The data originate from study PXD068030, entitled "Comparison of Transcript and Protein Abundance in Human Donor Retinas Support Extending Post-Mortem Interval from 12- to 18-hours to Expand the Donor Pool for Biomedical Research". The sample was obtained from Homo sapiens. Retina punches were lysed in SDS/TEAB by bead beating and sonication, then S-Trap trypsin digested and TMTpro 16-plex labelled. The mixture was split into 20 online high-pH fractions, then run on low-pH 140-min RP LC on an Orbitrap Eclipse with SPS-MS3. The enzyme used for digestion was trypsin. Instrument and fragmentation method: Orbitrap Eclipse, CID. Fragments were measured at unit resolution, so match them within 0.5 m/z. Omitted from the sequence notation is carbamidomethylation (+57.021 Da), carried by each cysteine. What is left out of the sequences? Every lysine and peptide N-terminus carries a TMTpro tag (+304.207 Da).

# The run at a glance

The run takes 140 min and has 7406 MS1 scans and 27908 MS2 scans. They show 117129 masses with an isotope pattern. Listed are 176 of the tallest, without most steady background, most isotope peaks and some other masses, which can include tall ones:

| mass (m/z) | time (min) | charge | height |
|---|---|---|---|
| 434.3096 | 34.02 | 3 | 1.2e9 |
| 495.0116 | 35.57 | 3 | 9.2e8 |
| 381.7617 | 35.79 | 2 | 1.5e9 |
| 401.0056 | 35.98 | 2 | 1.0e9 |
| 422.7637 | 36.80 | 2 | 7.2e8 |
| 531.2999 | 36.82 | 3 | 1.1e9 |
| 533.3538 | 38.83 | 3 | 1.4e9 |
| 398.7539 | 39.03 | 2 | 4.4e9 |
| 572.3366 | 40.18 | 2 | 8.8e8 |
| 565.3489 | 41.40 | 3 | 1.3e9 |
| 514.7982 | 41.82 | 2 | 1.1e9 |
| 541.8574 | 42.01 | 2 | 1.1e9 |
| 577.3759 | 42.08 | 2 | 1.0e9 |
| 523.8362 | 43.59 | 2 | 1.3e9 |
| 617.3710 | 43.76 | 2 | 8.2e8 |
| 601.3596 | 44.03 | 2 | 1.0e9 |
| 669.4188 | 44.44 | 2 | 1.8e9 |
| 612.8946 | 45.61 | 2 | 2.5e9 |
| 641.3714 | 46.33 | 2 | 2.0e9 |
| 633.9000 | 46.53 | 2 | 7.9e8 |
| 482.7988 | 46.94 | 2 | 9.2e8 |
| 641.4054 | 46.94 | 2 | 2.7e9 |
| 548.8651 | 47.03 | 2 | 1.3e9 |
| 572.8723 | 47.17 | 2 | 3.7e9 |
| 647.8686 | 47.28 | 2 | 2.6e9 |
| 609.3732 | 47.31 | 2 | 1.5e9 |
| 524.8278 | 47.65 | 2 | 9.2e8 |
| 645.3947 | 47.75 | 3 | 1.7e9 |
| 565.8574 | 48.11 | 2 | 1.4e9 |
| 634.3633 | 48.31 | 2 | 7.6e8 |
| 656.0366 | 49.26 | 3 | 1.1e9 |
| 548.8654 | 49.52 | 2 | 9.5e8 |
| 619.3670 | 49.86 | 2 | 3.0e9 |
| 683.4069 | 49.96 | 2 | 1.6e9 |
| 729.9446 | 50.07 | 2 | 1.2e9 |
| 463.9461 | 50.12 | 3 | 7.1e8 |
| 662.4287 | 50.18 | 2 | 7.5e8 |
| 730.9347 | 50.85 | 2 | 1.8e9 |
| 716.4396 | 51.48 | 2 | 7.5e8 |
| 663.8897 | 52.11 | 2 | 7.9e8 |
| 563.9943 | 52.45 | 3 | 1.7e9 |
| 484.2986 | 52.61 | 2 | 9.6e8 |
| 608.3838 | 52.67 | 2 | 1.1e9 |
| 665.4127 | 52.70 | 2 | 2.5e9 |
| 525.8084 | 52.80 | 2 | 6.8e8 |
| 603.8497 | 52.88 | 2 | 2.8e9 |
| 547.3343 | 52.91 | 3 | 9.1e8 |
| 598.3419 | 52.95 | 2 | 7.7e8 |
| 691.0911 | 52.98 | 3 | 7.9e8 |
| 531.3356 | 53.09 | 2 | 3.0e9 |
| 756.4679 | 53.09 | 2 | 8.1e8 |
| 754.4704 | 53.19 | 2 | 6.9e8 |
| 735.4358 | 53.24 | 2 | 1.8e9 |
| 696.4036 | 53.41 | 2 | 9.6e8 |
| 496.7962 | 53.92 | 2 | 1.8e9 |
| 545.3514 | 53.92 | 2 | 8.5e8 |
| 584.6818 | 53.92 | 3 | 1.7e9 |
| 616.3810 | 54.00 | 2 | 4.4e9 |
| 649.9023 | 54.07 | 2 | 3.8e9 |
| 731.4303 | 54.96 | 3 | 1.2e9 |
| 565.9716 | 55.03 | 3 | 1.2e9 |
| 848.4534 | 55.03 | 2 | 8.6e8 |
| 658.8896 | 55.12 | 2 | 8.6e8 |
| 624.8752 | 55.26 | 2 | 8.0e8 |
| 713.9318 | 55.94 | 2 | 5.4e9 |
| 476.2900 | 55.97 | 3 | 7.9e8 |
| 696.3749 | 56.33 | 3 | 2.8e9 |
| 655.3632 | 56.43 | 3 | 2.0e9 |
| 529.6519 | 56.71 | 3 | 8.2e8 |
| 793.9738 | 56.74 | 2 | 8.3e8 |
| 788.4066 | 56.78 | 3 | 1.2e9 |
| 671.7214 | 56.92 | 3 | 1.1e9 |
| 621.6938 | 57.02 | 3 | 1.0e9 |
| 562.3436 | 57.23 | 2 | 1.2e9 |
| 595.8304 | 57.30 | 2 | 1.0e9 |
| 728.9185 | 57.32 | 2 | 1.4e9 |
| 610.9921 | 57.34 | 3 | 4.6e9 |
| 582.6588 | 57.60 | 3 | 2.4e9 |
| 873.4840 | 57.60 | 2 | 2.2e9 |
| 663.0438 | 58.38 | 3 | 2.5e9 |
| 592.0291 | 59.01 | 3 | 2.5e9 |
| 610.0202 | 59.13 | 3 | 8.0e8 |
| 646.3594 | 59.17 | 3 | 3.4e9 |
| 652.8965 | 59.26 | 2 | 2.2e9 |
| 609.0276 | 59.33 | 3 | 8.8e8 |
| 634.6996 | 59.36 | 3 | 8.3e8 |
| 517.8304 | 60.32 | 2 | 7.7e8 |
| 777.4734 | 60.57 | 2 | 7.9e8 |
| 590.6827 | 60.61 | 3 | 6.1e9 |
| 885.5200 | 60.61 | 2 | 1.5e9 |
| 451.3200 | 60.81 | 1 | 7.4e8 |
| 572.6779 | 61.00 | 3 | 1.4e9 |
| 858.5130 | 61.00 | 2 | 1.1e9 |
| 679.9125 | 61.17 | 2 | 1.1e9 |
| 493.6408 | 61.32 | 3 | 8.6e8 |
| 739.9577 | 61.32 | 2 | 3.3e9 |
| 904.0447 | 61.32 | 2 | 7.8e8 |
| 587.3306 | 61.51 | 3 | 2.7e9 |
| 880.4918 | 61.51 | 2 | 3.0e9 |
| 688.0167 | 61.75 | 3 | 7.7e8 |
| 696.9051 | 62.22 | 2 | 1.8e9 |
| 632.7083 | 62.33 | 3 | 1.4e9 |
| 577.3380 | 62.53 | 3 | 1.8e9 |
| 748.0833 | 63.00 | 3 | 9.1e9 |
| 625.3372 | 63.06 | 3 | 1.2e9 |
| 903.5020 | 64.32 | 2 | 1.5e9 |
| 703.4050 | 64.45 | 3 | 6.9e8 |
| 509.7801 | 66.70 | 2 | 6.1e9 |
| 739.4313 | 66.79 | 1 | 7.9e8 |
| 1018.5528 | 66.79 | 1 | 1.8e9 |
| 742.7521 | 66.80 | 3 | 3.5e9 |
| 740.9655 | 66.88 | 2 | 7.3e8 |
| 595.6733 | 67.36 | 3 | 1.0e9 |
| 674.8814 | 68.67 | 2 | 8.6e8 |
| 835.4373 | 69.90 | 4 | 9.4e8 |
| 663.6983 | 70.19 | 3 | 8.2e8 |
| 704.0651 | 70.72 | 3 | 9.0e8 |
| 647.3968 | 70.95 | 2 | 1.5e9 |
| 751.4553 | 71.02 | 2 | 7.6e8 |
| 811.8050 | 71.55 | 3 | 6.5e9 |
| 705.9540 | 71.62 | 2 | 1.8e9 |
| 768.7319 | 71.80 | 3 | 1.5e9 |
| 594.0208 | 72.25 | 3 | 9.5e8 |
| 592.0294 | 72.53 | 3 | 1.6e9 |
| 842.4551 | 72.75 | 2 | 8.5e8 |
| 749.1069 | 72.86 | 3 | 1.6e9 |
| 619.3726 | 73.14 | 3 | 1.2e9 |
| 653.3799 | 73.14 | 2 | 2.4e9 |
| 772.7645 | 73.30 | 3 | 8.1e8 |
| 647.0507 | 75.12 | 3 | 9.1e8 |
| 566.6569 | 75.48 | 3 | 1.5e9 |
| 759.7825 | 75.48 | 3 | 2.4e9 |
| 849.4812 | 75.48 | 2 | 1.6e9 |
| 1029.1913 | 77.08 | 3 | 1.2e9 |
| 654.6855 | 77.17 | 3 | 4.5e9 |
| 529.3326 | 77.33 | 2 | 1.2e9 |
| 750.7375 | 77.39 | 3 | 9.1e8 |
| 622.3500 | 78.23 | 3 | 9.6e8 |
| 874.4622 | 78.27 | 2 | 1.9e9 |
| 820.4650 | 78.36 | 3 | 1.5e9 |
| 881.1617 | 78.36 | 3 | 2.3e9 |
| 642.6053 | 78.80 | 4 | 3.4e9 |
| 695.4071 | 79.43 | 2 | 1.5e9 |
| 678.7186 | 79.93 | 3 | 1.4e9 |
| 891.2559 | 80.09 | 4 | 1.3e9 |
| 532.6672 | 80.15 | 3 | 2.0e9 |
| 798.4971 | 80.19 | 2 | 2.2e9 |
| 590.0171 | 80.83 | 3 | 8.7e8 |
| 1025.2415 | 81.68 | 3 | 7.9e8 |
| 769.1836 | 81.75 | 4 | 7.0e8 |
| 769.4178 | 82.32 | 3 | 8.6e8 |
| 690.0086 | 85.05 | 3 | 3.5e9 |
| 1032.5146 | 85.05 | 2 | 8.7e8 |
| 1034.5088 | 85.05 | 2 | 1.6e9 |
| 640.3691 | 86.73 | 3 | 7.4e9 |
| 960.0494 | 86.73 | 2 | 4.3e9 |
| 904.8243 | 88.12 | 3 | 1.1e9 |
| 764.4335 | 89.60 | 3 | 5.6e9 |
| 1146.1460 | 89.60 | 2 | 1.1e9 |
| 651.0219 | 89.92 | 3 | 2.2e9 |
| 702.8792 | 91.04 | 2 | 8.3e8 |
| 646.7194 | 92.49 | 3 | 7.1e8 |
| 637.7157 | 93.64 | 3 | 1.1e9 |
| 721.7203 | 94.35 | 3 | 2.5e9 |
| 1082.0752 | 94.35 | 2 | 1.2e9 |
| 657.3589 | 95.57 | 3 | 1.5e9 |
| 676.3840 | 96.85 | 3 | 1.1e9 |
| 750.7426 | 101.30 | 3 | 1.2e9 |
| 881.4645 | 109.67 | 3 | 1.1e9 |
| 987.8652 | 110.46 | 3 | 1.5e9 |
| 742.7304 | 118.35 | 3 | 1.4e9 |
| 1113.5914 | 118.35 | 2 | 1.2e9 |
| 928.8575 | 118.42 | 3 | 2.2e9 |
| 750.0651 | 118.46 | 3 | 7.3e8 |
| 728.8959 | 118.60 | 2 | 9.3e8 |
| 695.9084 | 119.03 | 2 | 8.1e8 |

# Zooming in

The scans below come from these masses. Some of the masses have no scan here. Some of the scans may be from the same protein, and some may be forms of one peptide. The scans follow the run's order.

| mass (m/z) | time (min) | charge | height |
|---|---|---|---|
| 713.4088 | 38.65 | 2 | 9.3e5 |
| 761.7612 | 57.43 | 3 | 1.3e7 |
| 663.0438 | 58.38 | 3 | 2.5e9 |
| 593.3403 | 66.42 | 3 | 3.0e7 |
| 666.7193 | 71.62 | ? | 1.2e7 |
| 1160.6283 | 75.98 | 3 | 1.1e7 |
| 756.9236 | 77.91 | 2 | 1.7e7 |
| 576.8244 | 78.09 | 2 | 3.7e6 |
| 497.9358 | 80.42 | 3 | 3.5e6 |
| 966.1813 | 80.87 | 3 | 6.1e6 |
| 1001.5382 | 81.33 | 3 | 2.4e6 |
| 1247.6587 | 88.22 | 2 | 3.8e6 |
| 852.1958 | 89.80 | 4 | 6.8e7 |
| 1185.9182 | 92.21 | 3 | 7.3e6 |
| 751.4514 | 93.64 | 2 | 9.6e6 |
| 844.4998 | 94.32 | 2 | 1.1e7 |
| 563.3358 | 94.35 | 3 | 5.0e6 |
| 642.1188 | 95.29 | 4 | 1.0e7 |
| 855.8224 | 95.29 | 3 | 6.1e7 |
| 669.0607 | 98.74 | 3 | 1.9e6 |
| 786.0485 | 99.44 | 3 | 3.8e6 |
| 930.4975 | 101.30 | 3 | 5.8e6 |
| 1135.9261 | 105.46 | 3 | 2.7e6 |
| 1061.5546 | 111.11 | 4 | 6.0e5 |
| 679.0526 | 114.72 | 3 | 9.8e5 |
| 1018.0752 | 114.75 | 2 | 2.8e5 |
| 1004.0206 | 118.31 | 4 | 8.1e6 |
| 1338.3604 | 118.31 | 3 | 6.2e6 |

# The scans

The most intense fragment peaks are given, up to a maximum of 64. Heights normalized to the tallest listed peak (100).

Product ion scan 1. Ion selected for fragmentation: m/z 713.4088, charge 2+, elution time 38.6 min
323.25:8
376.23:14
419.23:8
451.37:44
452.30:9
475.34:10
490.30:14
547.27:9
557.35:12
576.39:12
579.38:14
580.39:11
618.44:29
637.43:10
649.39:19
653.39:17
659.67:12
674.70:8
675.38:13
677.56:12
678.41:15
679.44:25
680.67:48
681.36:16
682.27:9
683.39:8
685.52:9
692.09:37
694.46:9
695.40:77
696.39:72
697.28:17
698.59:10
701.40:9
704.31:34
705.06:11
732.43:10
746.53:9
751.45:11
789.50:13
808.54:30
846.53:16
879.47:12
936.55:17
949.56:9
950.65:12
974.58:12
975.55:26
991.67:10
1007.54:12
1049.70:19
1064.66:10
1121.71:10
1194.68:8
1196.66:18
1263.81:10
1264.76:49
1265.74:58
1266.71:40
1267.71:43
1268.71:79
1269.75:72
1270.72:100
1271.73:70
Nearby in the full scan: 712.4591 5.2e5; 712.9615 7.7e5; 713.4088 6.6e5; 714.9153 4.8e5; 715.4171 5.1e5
Peaks accounted for: 451.37 y(1), 637.43 y(2), 694.46 y(3), 751.45 y(4), 808.54 y(5), 879.47 y(6), 936.55 y(7), 1007.54 y(8), 1064.66 y(9), 419.23 b(2), 490.30 b(3), 547.27 b(4), 618.44 b(5), 675.38 b(6), 732.43 b(7), 789.50 b(8), 975.55 b(9), 704.31 parent-18^2, 452.30 y(1)+i
Likeliest peptide: GGAGAGGGWK
Probability: 0.99
Source protein: Golgi apparatus protein 1 (GLG1, Q92896)

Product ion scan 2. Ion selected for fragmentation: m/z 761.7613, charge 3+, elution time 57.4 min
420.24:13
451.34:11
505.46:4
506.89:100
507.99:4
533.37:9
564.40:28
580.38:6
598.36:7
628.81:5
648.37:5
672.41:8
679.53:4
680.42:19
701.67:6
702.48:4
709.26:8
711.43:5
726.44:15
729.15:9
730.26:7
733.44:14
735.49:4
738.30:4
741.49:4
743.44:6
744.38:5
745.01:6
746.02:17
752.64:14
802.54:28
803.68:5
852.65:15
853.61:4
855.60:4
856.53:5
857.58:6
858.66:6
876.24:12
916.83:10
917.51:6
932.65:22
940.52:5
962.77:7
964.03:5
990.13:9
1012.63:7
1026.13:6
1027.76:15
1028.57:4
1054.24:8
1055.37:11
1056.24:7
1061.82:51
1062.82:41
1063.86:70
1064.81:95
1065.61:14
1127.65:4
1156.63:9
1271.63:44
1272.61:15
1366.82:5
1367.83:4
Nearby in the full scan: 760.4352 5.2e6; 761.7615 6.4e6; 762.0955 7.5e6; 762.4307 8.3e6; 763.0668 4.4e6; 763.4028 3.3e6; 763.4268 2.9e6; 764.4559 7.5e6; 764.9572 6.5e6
Peaks accounted for: 451.34 y(1), 580.38 y(2), 1012.63 y(3), 506.89 y(3)^2, 1127.65 y(4), 564.40 y(4)^2, 628.81 y(5)^2, 672.41 y(6)^2, 802.54 y(8)^2, 876.24 y(9)^2, 932.65 y(10)^2, 420.24 b(1), 533.37 b(2), 680.42 b(3), 940.52 b(5), 1156.63 b(7), 1271.63 b(8), 852.65 b(9)^2, 916.83 b(10)^2, 1272.61 b(8)+i
Likeliest peptide: DIFPYSEN[Deamidated]KEK
Probability: 0.99
Source protein: PC4 and SFRS1-interacting protein (PSIP1, O75475)

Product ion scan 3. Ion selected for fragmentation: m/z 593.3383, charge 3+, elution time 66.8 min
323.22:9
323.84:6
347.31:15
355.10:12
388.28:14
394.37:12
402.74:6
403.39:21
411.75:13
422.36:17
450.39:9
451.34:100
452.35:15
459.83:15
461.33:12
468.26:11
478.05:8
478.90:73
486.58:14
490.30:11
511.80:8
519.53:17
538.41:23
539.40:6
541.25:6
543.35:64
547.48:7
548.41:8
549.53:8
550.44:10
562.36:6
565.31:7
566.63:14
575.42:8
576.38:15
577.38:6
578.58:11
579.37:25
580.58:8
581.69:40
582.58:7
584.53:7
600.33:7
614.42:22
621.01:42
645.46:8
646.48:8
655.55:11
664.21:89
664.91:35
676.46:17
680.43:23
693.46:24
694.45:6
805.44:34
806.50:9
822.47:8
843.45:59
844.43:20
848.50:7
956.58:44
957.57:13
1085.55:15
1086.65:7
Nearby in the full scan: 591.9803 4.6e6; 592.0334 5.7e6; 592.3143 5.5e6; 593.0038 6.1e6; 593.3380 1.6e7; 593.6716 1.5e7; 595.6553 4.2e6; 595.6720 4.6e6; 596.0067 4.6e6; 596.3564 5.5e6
Peaks accounted for: 451.34 y(1), 579.37 y(2), 693.46 y(3), 347.31 y(3)^2, 822.47 y(4), 411.75 y(4)^2, 468.26 y(5)^2, 680.43 b(3), 843.45 b(4), 422.36 b(4)^2, 956.58 b(5), 478.90 b(5)^2, 1085.55 b(6), 543.35 b(6)^2, 600.33 b(7)^2, 664.21 b(8)^2, 562.36 y(2)-17, 402.74 y(4)-18^2, 614.42 y(7)-18^2, 655.55 b(8)-18^2, 452.35 y(1)+i, 694.45 y(3)+i, 844.43 b(4)+i, 957.57 b(5)+i, 1086.65 b(6)+i
Likeliest peptide: DIFYIENQK
Probability: 0.99
Source protein: Phosphorylated adapter RNA export protein (PHAX, Q9H814)

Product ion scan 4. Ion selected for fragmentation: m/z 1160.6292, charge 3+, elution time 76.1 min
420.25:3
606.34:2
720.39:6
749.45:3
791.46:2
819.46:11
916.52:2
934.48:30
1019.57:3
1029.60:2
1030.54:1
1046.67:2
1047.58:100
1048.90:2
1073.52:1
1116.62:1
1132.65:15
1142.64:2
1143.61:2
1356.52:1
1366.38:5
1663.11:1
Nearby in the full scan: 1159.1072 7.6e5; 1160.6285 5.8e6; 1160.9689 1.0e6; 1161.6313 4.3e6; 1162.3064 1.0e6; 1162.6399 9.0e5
Peaks accounted for: 749.45 y(4), 1142.64 y(15)^2, 1366.38 b(20)^2
Likeliest peptide: YGEDGLAGESVEFQNLATLKPSNK
Probability: 0.60
Source protein: DNA-directed RNA polymerase II subunit RPB1 (POLR2A, P24928), if the peptide is right

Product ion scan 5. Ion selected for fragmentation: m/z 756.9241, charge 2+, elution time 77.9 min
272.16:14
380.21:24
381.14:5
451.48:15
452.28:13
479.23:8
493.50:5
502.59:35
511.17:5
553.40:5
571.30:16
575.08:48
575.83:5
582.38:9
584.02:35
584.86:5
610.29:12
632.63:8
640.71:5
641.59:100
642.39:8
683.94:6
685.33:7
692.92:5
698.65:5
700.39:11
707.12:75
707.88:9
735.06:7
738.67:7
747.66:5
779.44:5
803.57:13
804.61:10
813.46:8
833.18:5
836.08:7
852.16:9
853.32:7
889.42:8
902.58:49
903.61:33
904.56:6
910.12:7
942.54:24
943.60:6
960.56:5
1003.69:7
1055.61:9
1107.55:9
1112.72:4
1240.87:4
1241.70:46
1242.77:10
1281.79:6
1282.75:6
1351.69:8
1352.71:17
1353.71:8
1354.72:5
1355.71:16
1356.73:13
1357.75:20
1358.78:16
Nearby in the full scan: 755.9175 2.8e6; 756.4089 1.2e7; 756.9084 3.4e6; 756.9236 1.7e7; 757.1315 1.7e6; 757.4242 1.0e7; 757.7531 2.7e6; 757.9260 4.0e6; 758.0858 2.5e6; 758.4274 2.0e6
Peaks accounted for: 272.16 y(2), 571.30 y(5), 960.56 y(8), 1107.55 y(9), 942.54 b(5), 1055.61 b(6), 1112.72 b(7), 1241.70 b(8), 700.39 y(6) or b(3), 813.46 y(7) or b(4), 943.60 b(5)+i, 1242.77 b(8)+i
Likeliest peptide: TFFLEIGEPR
Probability: 0.90
Source protein: Isoform 5 of Sodium/calcium exchanger 1 (SLC8A1, P32418-5) (or a close relative)

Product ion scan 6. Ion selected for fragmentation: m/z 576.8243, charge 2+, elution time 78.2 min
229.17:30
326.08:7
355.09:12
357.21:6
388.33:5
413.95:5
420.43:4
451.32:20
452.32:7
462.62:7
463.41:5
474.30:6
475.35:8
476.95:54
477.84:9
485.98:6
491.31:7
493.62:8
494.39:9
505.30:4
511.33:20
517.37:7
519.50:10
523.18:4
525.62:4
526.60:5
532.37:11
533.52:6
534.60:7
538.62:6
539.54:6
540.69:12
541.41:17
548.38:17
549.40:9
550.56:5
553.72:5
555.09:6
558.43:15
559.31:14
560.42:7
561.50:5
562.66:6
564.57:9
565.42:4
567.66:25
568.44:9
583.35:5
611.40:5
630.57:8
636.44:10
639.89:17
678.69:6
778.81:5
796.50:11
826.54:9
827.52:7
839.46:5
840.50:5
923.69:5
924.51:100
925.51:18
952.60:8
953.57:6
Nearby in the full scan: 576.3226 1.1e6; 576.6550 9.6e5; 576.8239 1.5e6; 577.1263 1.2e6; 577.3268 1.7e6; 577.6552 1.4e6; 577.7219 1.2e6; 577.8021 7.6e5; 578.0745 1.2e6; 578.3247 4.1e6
Peaks accounted for: 229.17 y(2), 357.21 y(3), 517.37 y(4), 636.44 b(3), 796.50 b(4), 924.51 b(5), 505.30 b(2)-18, 567.66 parent-18^2, 925.51 b(5)+i
Likeliest peptide: FALCQPL
Probability: 0.95
Source protein: TBC1 domain family member 24 (TBC1D24, Q9ULP9)

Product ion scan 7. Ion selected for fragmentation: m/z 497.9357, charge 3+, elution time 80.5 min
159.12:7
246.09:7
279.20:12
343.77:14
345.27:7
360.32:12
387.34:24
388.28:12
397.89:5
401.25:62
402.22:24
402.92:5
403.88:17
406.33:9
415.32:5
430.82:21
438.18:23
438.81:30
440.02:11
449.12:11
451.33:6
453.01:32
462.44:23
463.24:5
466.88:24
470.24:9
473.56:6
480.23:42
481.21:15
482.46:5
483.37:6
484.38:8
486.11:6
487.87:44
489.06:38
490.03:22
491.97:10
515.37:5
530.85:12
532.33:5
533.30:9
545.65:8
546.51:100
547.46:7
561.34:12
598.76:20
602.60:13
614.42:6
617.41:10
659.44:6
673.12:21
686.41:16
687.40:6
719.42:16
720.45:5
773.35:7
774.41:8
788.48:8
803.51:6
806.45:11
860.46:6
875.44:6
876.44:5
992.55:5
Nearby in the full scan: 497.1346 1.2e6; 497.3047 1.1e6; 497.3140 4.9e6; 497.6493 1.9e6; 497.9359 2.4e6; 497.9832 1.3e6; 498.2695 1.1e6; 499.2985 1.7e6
Peaks accounted for: 401.25 y(3), 686.41 y(5), 343.77 y(5)^2, 773.35 y(6), 387.34 y(6)^2, 480.23 y(7)^2, 533.30 b(2), 719.42 b(3), 806.45 b(4), 403.88 b(4)^2, 992.55 b(5), 546.51 b(6)^2, 659.44 b(8)^2, 515.37 b(2)-18, 788.48 b(4)-18, 487.87 b(5)-18^2, 491.97 parent-18^3, 159.12 imm(W), 402.22 y(3)+i, 687.40 y(5)+i, 720.45 b(3)+i
Likeliest peptide: DIWSWVPER
Probability: 0.99
Source protein: TBC1 domain family member 24 (TBC1D24, Q9ULP9)

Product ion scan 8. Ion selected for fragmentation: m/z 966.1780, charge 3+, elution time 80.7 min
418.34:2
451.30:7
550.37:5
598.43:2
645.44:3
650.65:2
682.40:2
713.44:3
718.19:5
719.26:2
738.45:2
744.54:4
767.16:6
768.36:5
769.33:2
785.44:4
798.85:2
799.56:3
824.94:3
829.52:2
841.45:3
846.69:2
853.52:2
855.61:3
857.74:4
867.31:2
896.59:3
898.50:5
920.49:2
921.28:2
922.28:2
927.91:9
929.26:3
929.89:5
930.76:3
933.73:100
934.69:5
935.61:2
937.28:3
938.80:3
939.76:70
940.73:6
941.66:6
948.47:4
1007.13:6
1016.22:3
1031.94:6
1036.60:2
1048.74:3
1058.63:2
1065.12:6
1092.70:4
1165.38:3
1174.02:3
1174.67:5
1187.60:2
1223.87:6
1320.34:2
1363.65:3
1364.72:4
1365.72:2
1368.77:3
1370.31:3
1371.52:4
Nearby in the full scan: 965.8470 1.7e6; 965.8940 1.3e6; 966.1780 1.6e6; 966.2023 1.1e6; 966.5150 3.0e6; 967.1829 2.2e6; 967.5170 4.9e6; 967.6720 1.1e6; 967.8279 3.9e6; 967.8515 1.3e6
Peaks accounted for: 451.30 y(1), 550.37 y(2), 713.44 y(3), 841.45 y(5), 898.50 y(6), 1058.63 y(7), 1187.60 y(8), 418.34 b(1), 645.44 b(3), 1036.60 b(6)
Likeliest peptide: IVQYEVNFQNGIECGGAYVK
Probability: 0.90
Source protein: Calnexin (CANX, P27824)

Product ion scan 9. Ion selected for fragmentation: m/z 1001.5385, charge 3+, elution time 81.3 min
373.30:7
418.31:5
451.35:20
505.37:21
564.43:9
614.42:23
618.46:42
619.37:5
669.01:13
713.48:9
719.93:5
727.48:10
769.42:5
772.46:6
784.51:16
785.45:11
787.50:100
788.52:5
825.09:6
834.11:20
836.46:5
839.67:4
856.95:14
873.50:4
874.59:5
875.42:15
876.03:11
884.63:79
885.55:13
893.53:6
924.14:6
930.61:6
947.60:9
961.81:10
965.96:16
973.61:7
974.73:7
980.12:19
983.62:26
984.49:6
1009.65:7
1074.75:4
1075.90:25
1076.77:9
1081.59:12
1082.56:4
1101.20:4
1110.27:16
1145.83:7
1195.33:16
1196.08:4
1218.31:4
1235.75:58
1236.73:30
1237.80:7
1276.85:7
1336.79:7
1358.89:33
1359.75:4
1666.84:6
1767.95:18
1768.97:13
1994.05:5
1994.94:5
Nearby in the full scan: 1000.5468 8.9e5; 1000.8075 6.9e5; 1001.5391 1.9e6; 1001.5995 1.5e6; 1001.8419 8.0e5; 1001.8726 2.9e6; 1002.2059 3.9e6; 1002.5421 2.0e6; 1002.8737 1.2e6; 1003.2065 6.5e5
Peaks accounted for: 451.35 y(1), 614.42 y(2), 713.48 y(3), 784.51 y(4), 1009.65 y(7), 1235.75 y(9), 618.46 y(9)^2, 1336.79 y(10), 669.01 y(10)^2, 839.67 y(13)^2, 961.81 y(15)^2, 418.31 b(1), 505.37 b(2), 1081.59 b(10), 719.93 b(13)^2, 1666.84 b(15), 834.11 b(15)^2, 1767.95 b(16), 884.63 b(16)^2, 1994.05 b(18), 1074.75 b(20)^2, 1110.27 b(21)^2, 1145.83 b(22)^2, 1195.33 b(23)^2, 1276.85 b(24)^2, 825.09 b(15)-18^2, 875.42 b(16)-18^2, 924.14 b(17)-18^2, 1101.20 b(21)-18^2, 1082.56 b(10)+i, 1236.73 y(9)+i, 1768.97 b(16)+i, 1994.94 b(18)+i
Likeliest peptide: ISGGSGSGSSPFLDLTPEPGAAVYK
Probability: 0.99
Source protein: PH and SEC7 domain-containing protein 1 (PSD, A5PKW4)

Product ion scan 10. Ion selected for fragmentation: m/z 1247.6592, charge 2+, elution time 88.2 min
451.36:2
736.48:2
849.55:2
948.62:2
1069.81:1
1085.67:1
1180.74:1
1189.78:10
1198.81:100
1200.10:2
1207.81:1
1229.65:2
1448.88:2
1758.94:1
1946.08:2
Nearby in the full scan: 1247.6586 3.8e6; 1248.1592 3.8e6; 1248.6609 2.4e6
Peaks accounted for: 451.36 y(1), 736.48 y(4), 849.55 y(5), 1085.67 y(7), 1758.94 b(13), 1946.08 b(16)-98, 1198.81 parent-98^2
Likeliest peptide: S[Phospho]LSTSGESLYHVLGLDK
Probability: 0.25
Alternative assignments: SLS[Phospho]TSGESLYHVLGLDK [0.25]; SLSTS[Phospho]GESLYHVLGLDK [0.20]; SLST[Phospho]SGESLYHVLGLDK [0.15]
These differ only in where the modification sits.
Source protein: DnaJ homolog subfamily C member 5 (DNAJC5, Q9H3Z4), if the peptide is right

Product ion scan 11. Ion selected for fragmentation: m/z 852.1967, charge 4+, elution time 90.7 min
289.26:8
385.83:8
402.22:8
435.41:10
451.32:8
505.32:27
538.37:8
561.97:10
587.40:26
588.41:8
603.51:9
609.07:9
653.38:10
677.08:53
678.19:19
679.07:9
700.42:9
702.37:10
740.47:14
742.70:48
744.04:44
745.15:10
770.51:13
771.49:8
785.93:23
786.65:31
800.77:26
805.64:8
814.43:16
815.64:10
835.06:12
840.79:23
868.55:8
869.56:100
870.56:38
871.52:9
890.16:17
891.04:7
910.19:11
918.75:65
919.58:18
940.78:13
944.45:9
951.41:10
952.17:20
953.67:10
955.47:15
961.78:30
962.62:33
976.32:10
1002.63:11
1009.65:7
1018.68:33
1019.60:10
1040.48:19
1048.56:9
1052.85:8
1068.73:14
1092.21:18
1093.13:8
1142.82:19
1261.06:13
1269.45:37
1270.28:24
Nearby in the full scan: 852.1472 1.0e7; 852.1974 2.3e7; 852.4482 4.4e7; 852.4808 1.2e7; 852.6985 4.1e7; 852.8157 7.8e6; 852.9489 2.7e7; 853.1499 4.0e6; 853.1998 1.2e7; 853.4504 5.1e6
Peaks accounted for: 289.26 y(2), 402.22 y(3), 587.40 y(5), 700.42 y(6), 814.43 y(7), 1048.56 y(9), 890.16 y(16)^2, 918.75 y(17)^2, 1018.68 y(19)^2, 1092.21 y(20)^2, 1142.82 y(21)^2, 1269.45 y(24)^2, 505.32 b(2), 770.51 b(5), 869.56 b(6), 742.70 b(12)^2, 1009.65 y(19)-18^2, 961.78 y(18)^2 or y(8), 588.41 y(5)+i, 771.49 b(5)+i, 870.56 b(6)+i
Likeliest peptide: TVPPAVPGVTFLSGGQSEEEASFNLNAINR
Probability: 0.99
Source protein: Fructose-bisphosphate aldolase C (ALDOC, P09972)

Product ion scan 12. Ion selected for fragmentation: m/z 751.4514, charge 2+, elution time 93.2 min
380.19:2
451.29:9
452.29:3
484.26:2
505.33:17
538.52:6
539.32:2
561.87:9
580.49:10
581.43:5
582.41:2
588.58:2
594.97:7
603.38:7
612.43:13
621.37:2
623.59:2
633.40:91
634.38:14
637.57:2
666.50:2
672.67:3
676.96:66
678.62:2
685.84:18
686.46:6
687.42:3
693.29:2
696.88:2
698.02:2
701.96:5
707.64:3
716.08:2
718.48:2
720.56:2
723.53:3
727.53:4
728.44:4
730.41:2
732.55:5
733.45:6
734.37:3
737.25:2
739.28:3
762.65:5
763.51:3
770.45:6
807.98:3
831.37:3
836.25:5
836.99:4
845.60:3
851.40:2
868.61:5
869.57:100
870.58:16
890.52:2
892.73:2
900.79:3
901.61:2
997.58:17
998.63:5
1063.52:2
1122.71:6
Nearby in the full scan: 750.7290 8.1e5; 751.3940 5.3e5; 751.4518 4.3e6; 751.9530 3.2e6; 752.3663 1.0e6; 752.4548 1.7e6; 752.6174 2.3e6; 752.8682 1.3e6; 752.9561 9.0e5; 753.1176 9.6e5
Compared with scan 11, this peptide measures about 1903.87 Da lighter. The peaks in common include scan 11's b(2), b(5) and b(6).
Peaks accounted for: 633.40 y(6), 732.55 y(7), 997.58 y(10), 505.33 b(2), 770.45 b(5), 869.57 b(6), 1122.71 b(9), 634.38 y(6)+i, 870.58 b(6)+i, 998.63 y(10)+i
Likeliest peptide: TVPPAVPGVTFL
Probability: 0.80
Source protein: Fructose-bisphosphate aldolase C (ALDOC, P09972), if the peptide is right

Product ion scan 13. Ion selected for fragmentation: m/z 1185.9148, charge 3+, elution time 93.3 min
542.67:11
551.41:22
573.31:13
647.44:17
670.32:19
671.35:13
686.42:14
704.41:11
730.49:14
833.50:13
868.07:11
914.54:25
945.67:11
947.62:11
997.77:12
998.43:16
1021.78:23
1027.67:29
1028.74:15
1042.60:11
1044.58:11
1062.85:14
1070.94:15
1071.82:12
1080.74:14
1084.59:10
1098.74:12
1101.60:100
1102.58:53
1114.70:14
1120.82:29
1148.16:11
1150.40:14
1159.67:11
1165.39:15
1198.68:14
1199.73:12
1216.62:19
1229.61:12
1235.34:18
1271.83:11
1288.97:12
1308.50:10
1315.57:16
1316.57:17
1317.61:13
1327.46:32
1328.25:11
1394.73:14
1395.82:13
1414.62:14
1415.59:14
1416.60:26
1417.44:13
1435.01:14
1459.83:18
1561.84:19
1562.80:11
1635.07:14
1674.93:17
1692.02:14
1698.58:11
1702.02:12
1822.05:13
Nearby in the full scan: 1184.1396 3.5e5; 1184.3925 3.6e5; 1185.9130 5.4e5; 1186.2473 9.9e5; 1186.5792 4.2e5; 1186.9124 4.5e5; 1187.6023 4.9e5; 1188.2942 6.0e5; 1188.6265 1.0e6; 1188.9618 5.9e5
Peaks accounted for: 573.31 y(4), 686.42 y(5), 833.50 y(6), 947.62 y(7), 1044.58 y(8), 1101.60 y(9), 551.41 y(9)^2, 1216.62 y(10), 1459.83 y(12), 730.49 y(12)^2, 868.07 y(14)^2, 998.43 y(16)^2, 647.44 b(4), 704.41 b(5), 914.54 b(7), 1027.67 b(8), 1114.70 b(9), 1561.84 b(14), 1674.93 b(15), 1822.05 b(16), 1084.59 y(9)-17, 1028.74 b(8)+i, 1102.58 y(9)+i, 1562.80 b(14)+i
Likeliest peptide: GVSVGPILSSSASDIFCDNEN[Deamidated]GPNFLFHNR
Probability: 0.98
Source protein: Cartilage acidic protein 1 (CRTAC1, Q9NQ79)

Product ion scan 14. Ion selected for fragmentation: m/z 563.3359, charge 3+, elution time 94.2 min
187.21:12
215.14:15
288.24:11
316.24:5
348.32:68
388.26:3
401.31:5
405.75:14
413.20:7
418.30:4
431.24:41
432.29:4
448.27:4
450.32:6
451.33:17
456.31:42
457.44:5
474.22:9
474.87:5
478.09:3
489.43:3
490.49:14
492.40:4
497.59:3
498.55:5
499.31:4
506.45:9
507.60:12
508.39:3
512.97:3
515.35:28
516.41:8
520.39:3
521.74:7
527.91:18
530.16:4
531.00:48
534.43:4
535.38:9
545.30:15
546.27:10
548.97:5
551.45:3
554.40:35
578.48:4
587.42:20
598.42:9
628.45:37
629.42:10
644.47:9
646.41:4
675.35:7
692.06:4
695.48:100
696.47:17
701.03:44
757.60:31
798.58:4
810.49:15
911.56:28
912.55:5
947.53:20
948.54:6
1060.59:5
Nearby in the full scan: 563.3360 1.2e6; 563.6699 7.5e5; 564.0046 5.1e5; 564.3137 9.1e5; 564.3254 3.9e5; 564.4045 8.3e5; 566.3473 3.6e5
Peaks accounted for: 288.24 y(2), 401.31 y(3), 515.35 y(4), 628.45 y(5), 798.58 y(7), 418.30 b(1), 646.41 b(3), 947.53 b(6), 474.22 b(6)^2, 1060.59 b(7), 531.00 b(7)^2, 587.42 b(8)^2, 644.47 b(9)^2, 701.03 b(10)^2, 757.60 b(11)^2, 578.48 b(8)-18^2, 692.06 b(10)-18^2, 516.41 y(4)+i, 629.42 y(5)+i, 948.54 b(6)+i
Likeliest peptide: IIDEDGLLNLIR
Probability: 0.99
Source protein: Replication factor C subunit 1 (RFC1, P35251)

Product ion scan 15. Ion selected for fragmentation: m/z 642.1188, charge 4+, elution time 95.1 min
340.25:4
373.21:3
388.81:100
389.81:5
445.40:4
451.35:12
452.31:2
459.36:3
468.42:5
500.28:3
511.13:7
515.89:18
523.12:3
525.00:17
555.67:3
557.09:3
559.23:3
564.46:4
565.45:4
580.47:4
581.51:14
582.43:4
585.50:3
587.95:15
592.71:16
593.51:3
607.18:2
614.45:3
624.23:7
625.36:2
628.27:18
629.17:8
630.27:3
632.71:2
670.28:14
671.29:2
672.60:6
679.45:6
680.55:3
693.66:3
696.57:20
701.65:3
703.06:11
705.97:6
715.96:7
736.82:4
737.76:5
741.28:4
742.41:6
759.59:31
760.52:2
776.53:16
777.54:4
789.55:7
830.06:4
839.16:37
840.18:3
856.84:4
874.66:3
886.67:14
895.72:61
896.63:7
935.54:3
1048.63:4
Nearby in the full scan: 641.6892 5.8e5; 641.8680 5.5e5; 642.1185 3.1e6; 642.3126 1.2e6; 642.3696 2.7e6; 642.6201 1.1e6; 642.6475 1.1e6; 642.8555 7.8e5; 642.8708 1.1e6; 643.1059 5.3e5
Peaks accounted for: 451.35 y(1), 679.45 y(3), 776.53 y(4), 388.81 y(4)^2, 587.95 y(8)^2, 703.06 y(10)^2, 759.59 y(11)^2, 935.54 b(6), 1048.63 b(7), 525.00 b(7)^2, 581.51 b(8)^2, 696.57 b(10)^2, 839.16 b(13)^2, 895.72 b(14)^2, 886.67 b(14)-18^2, 452.31 y(1)+i, 680.55 y(3)+i, 777.54 y(4)+i
Likeliest peptide: IFPGDTILETGEVIPPMK
Probability: 0.99
Source protein: NADH dehydrogenase [ubiquinone] 1 beta subcomplex subunit 6 (NDUFB6, O95139)

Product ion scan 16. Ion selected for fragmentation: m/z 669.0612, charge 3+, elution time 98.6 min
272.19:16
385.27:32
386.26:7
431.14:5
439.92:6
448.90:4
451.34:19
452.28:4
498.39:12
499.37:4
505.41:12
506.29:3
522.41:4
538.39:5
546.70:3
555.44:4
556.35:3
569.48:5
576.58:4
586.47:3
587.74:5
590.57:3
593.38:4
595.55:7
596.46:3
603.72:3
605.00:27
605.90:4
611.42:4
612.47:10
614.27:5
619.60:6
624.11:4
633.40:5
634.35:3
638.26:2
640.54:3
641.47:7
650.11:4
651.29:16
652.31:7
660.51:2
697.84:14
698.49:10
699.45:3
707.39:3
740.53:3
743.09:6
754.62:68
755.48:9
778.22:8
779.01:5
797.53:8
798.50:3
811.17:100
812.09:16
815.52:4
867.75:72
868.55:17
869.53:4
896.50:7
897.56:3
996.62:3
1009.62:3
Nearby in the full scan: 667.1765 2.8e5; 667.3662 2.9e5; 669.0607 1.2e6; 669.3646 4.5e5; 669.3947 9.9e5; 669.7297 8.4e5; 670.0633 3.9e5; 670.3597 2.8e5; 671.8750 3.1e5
Peaks accounted for: 272.19 y(2), 385.27 y(3), 498.39 y(4), 611.42 y(5), 797.53 y(7), 996.62 y(9), 555.44 y(10)^2, 896.50 b(5), 1009.62 b(6), 605.00 b(8)^2, 697.84 b(10)^2, 754.62 b(11)^2, 811.17 b(12)^2, 867.75 b(13)^2, 593.38 y(5)-18, 505.41 a(2) or b(6)^2, 386.26 y(3)+i, 499.37 y(4)+i, 798.50 y(7)+i, 897.56 b(5)+i
Likeliest peptide: EVYSILQAEGILLPR
Probability: 0.98
Source protein: Inositol hexakisphosphate and diphosphoinositol-pentakisphosphate kinase 2 (PPIP5K2, O43314)

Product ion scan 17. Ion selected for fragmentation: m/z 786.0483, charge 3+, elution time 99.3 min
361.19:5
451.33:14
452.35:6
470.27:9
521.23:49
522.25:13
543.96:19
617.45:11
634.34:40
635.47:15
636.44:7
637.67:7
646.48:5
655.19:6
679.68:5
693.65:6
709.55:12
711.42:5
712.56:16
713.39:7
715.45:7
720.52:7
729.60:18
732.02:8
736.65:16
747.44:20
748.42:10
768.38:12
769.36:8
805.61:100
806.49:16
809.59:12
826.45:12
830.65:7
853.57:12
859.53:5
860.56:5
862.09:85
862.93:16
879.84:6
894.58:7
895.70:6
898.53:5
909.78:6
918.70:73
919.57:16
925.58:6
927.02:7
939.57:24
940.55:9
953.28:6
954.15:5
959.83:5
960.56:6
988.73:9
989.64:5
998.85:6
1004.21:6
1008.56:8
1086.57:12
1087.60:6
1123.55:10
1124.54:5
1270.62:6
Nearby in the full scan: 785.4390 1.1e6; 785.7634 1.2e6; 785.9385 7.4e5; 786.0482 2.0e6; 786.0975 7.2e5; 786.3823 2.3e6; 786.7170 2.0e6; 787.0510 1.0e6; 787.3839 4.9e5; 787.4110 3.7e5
Peaks accounted for: 361.19 y(3), 521.23 y(4), 634.34 y(5), 747.44 y(6), 894.58 y(7), 1008.56 y(8), 1123.55 y(9), 1270.62 y(10), 709.55 y(11)^2, 711.42 b(4), 826.45 b(5), 939.57 b(6), 470.27 b(6)^2, 1086.57 b(7), 543.96 b(7)^2, 617.45 b(8)^2, 732.02 b(10)^2, 805.61 b(11)^2, 862.09 b(12)^2, 918.70 b(13)^2, 522.25 y(4)+i, 635.47 y(5)+i, 748.42 y(6)+i, 940.55 b(6)+i, 1087.60 b(7)+i, 1124.54 y(9)+i
Likeliest peptide: SMTSDIFFDNFIICADR
Probability: 0.99
Source protein: Calnexin (CANX, P27824)

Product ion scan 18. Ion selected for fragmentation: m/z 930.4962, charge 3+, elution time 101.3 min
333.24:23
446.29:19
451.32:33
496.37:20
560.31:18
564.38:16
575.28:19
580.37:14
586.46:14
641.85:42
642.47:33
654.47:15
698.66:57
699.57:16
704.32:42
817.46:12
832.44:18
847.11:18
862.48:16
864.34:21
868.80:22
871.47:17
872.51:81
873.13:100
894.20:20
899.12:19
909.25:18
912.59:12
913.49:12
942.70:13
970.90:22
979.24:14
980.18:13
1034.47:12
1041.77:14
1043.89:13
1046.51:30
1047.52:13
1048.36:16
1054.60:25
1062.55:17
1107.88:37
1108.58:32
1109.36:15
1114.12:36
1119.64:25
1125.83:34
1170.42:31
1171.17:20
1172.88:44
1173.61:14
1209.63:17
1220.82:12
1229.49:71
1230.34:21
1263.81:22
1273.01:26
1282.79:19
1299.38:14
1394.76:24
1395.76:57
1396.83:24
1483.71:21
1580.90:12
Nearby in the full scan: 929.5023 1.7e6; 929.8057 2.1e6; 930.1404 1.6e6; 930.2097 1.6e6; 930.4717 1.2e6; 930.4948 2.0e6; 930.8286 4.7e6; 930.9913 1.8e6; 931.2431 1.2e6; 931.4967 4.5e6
Peaks accounted for: 333.24 y(3), 446.29 y(4), 575.28 y(5), 704.32 y(6), 832.44 y(7), 1046.51 y(9), 1209.63 y(10), 1394.76 y(12), 586.46 b(3), 862.48 b(5), 1119.64 b(7), 1282.79 b(8), 641.85 b(8)^2, 1395.76 b(9), 1580.90 b(11), 872.51 b(12)^2, 1043.89 b(15)^2, 1107.88 b(16)^2, 1172.88 b(17)^2, 1229.49 b(18)^2, 1273.01 b(19)^2, 1263.81 b(19)-18^2, 1299.38 b(20)-18^2, 1047.52 y(9)+i, 1396.83 b(9)+i
Likeliest peptide: APLLYEQYIGQYLTQEELSAR
Probability: 0.99
Source protein: Coiled-coil domain-containing protein 97 (CCDC97, Q96F63)

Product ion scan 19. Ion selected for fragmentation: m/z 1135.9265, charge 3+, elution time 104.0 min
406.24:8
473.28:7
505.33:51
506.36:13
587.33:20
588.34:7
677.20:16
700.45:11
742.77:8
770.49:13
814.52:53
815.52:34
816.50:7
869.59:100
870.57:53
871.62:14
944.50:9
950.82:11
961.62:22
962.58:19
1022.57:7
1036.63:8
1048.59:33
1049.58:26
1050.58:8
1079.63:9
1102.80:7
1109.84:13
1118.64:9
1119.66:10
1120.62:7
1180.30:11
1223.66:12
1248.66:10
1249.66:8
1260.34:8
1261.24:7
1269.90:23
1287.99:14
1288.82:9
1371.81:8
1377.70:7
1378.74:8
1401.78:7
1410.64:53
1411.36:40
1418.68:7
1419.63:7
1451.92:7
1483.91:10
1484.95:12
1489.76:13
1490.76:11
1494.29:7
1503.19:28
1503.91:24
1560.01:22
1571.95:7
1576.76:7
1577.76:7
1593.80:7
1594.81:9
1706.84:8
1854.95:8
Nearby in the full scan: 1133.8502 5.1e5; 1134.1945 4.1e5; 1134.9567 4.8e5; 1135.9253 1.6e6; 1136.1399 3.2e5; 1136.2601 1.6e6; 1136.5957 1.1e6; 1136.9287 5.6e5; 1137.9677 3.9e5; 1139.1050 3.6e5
The same neutral mass as scan 11, at another charge, but 13 min later. Recurring here: that scan's b(2), b(5), b(6), y(5), y(6), y(7) and y(9).
Peaks accounted for: 473.28 y(4), 587.33 y(5), 700.45 y(6), 814.52 y(7), 961.62 y(8), 1048.59 y(9), 1119.66 y(10), 1248.66 y(11), 1377.70 y(12), 1593.80 y(14), 406.24 b(1), 505.33 b(2), 770.49 b(5), 869.59 b(6), 1483.91 b(12), 950.82 b(17)^2, 1079.63 b(19)^2, 1410.64 b(25)^2, 1503.19 b(27)^2, 944.50 y(8)-17, 1489.76 y(13)-17, 1576.76 y(14)-17, 1260.34 y(24)-18^2, 506.36 b(2)+i, 588.34 y(5)+i, 815.52 y(7)+i, 870.57 b(6)+i, 1049.58 y(9)+i, 1120.62 y(10)+i, 1249.66 y(11)+i, 1490.76 y(13)-17+i, 1577.76 y(14)-17+i
Likeliest peptide: TVPPAVPGVTFLSGGQSEEEASFNLNAINR
Probability: 0.99
Source protein: Fructose-bisphosphate aldolase C (ALDOC, P09972)

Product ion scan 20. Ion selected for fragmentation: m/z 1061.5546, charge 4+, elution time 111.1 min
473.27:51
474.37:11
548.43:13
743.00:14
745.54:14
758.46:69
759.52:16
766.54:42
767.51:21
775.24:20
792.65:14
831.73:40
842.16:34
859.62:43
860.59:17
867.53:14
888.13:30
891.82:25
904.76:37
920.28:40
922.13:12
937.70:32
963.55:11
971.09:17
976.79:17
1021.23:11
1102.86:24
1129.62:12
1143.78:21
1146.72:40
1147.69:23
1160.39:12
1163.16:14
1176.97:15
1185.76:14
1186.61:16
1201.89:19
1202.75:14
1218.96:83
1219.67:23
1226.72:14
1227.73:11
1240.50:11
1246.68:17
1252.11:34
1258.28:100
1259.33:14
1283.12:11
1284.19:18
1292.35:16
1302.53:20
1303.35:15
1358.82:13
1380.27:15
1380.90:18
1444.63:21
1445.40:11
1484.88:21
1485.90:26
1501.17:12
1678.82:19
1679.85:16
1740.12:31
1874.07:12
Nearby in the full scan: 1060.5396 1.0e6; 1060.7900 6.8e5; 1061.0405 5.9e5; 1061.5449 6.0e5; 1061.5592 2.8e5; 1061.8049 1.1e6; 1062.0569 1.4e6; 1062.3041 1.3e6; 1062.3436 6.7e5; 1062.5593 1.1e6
Peaks accounted for: 473.27 y(4), 766.54 y(7), 867.53 y(8), 1129.62 y(10), 792.65 y(14)^2, 971.09 y(18)^2, 745.54 b(4), 859.62 b(5), 888.13 b(13)^2, 1874.07 b(14), 937.70 b(14)^2, 1102.86 b(17)^2, 1201.89 b(19)^2, 1302.53 b(21)^2, 1444.63 b(24)^2, 1501.17 b(25)^2, 831.73 b(12)^2 or a(5), 1185.76 b(8) or y(22)^2, 474.37 y(4)+i, 767.51 y(7)+i, 860.59 b(5)+i
Likeliest peptide: TLILNPDNSFEILVDQSVVNSGNLLNDM[Oxidation]TPPVNPSR
Probability: 0.90
Source protein: Calnexin (CANX, P27824)

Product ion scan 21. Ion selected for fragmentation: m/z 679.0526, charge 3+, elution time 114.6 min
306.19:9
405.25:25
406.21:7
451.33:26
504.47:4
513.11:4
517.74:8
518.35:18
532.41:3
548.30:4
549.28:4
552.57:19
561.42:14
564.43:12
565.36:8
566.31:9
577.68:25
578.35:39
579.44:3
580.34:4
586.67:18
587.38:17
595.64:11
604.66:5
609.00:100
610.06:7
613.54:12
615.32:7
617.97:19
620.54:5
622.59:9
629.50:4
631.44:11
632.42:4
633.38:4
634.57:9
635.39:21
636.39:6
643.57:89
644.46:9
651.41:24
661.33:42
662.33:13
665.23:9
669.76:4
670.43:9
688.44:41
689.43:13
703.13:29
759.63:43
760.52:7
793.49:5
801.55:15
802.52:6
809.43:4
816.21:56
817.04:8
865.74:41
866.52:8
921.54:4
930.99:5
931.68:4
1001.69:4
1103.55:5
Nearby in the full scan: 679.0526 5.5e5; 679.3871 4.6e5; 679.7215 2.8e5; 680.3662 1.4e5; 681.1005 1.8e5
Peaks accounted for: 306.19 y(2), 405.25 y(3), 518.35 y(4), 631.44 y(5), 688.44 y(6), 801.55 y(7), 1001.69 y(9), 615.32 y(11)^2, 643.57 y(12)^2, 620.54 b(3), 921.54 b(6), 561.42 b(8)^2, 617.97 b(9)^2, 703.13 b(11)^2, 759.63 b(12)^2, 816.21 b(13)^2, 865.74 b(14)^2, 670.43 y(6)-18, 1103.55 b(8)-18, 552.57 b(8)-18^2, 609.00 b(9)-18^2, 406.21 y(3)+i, 632.42 y(5)+i, 689.43 y(6)+i, 802.52 y(7)+i
Likeliest peptide: DTVEGDLSLLGLLVMR
Probability: 0.99
Source protein: Polyamine-transporting ATPase 13A2 (ATP13A2, Q9NQ11)

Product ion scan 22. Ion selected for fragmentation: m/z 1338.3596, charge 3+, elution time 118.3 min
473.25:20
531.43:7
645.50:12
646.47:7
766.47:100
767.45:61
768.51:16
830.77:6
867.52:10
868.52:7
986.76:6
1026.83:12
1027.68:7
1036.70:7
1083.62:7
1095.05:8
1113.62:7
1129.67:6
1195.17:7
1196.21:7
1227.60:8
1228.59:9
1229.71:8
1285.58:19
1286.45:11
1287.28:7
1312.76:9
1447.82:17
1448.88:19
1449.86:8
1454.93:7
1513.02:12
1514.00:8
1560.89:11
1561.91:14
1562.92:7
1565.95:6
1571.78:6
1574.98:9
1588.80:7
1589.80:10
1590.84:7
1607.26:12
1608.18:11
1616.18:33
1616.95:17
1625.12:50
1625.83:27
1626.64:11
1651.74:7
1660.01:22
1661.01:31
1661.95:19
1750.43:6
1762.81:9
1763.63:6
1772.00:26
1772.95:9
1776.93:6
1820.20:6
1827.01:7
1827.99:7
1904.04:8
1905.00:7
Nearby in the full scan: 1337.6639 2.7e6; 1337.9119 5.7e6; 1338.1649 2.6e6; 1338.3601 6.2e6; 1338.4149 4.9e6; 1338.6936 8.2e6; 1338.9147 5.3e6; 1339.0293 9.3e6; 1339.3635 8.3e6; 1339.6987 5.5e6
Against scan 20, this peptide measures about 230.13 Da lighter. Recurring here: scan 20's y(4), y(7) and y(8).
Peaks accounted for: 473.25 y(4), 766.47 y(7), 867.52 y(8), 1113.62 y(10), 1227.60 y(11), 531.43 b(2), 645.50 b(3), 1447.82 b(10), 1560.89 b(11), 1660.01 b(12), 1095.05 b(17)^2, 1195.17 b(19)^2, 1513.02 y(28)-18^2, 646.47 b(3)+i, 767.45 y(7)+i
Likeliest peptide: ILNPDNSFEILVDQSVVNSGNLLNDMTPPVNPSR
Probability: 0.90
Source protein: Calnexin (CANX, P27824)

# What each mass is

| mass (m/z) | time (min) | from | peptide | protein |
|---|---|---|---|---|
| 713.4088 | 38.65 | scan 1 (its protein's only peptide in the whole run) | GGAGAGGGWK | GLG1 (rests on one peptide) |
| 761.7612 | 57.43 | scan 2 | DIFPYSEN[Deamidated]KEK | PSIP1 |
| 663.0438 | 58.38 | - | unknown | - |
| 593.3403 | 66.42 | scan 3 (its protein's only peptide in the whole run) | DIFYIENQK | PHAX (rests on one peptide) |
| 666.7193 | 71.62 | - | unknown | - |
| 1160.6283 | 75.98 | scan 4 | YGEDGLAGESVEFQNLATLKPSNK (uncertain) | POLR2A, if the peptide is right |
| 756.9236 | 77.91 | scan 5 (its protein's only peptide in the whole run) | TFFLEIGEPR | SLC8A1 (or a close relative) (rests on one peptide) |
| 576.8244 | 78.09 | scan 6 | FALCQPL | TBC1D24 |
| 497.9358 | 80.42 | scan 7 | DIWSWVPER | TBC1D24 |
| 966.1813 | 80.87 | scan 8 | IVQYEVNFQNGIECGGAYVK | CANX |
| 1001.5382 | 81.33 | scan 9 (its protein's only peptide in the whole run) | ISGGSGSGSSPFLDLTPEPGAAVYK | PSD (rests on one peptide) |
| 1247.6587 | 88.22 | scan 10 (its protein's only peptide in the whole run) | S[Phospho]LSTSGESLYHVLGLDK (only a guess) | DNAJC5, if the peptide is right (rests on one peptide) |
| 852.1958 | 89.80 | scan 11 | TVPPAVPGVTFLSGGQSEEEASFNLNAINR | ALDOC |
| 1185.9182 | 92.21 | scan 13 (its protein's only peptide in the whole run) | GVSVGPILSSSASDIFCDNEN[Deamidated]GPNFLFHNR | CRTAC1 (rests on one peptide) |
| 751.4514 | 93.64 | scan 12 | TVPPAVPGVTFL (uncertain) | ALDOC, if the peptide is right |
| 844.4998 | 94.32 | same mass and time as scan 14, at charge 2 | IIDEDGLLNLIR | RFC1 |
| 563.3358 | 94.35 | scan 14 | IIDEDGLLNLIR | RFC1 |
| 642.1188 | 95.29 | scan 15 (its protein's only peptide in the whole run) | IFPGDTILETGEVIPPMK | NDUFB6 (rests on one peptide) |
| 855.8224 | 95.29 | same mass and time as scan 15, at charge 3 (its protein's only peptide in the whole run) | IFPGDTILETGEVIPPMK | NDUFB6 (rests on one peptide) |
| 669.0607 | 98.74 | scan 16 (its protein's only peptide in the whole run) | EVYSILQAEGILLPR | PPIP5K2 (rests on one peptide) |
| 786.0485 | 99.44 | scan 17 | SMTSDIFFDNFIICADR | CANX |
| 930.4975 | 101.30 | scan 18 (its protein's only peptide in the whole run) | APLLYEQYIGQYLTQEELSAR | CCDC97 (rests on one peptide) |
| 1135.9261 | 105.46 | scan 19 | TVPPAVPGVTFLSGGQSEEEASFNLNAINR | ALDOC |
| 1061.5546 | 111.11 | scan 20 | TLILNPDNSFEILVDQSVVNSGNLLNDM[Oxidation]TPPVNPSR | CANX |
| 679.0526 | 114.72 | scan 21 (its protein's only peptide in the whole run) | DTVEGDLSLLGLLVMR | ATP13A2 (rests on one peptide) |
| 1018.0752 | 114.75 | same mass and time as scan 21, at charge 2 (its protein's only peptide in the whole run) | DTVEGDLSLLGLLVMR | ATP13A2 (rests on one peptide) |
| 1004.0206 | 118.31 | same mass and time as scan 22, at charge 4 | ILNPDNSFEILVDQSVVNSGNLLNDMTPPVNPSR | CANX |
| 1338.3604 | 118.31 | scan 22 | ILNPDNSFEILVDQSVVNSGNLLNDMTPPVNPSR | CANX |

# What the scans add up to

- Scans 6 and 7: 2 peptides of TBC1 domain family member 24 (TBC1D24, Q9ULP9). These scans cover residues 352-367 of its 559 residues.
- Scans 8, 17, 20 and 22: 4 peptides of Calnexin (CANX, P27824). These scans cover residues 147-166, 239-274 and 428-444 of its 592 residues.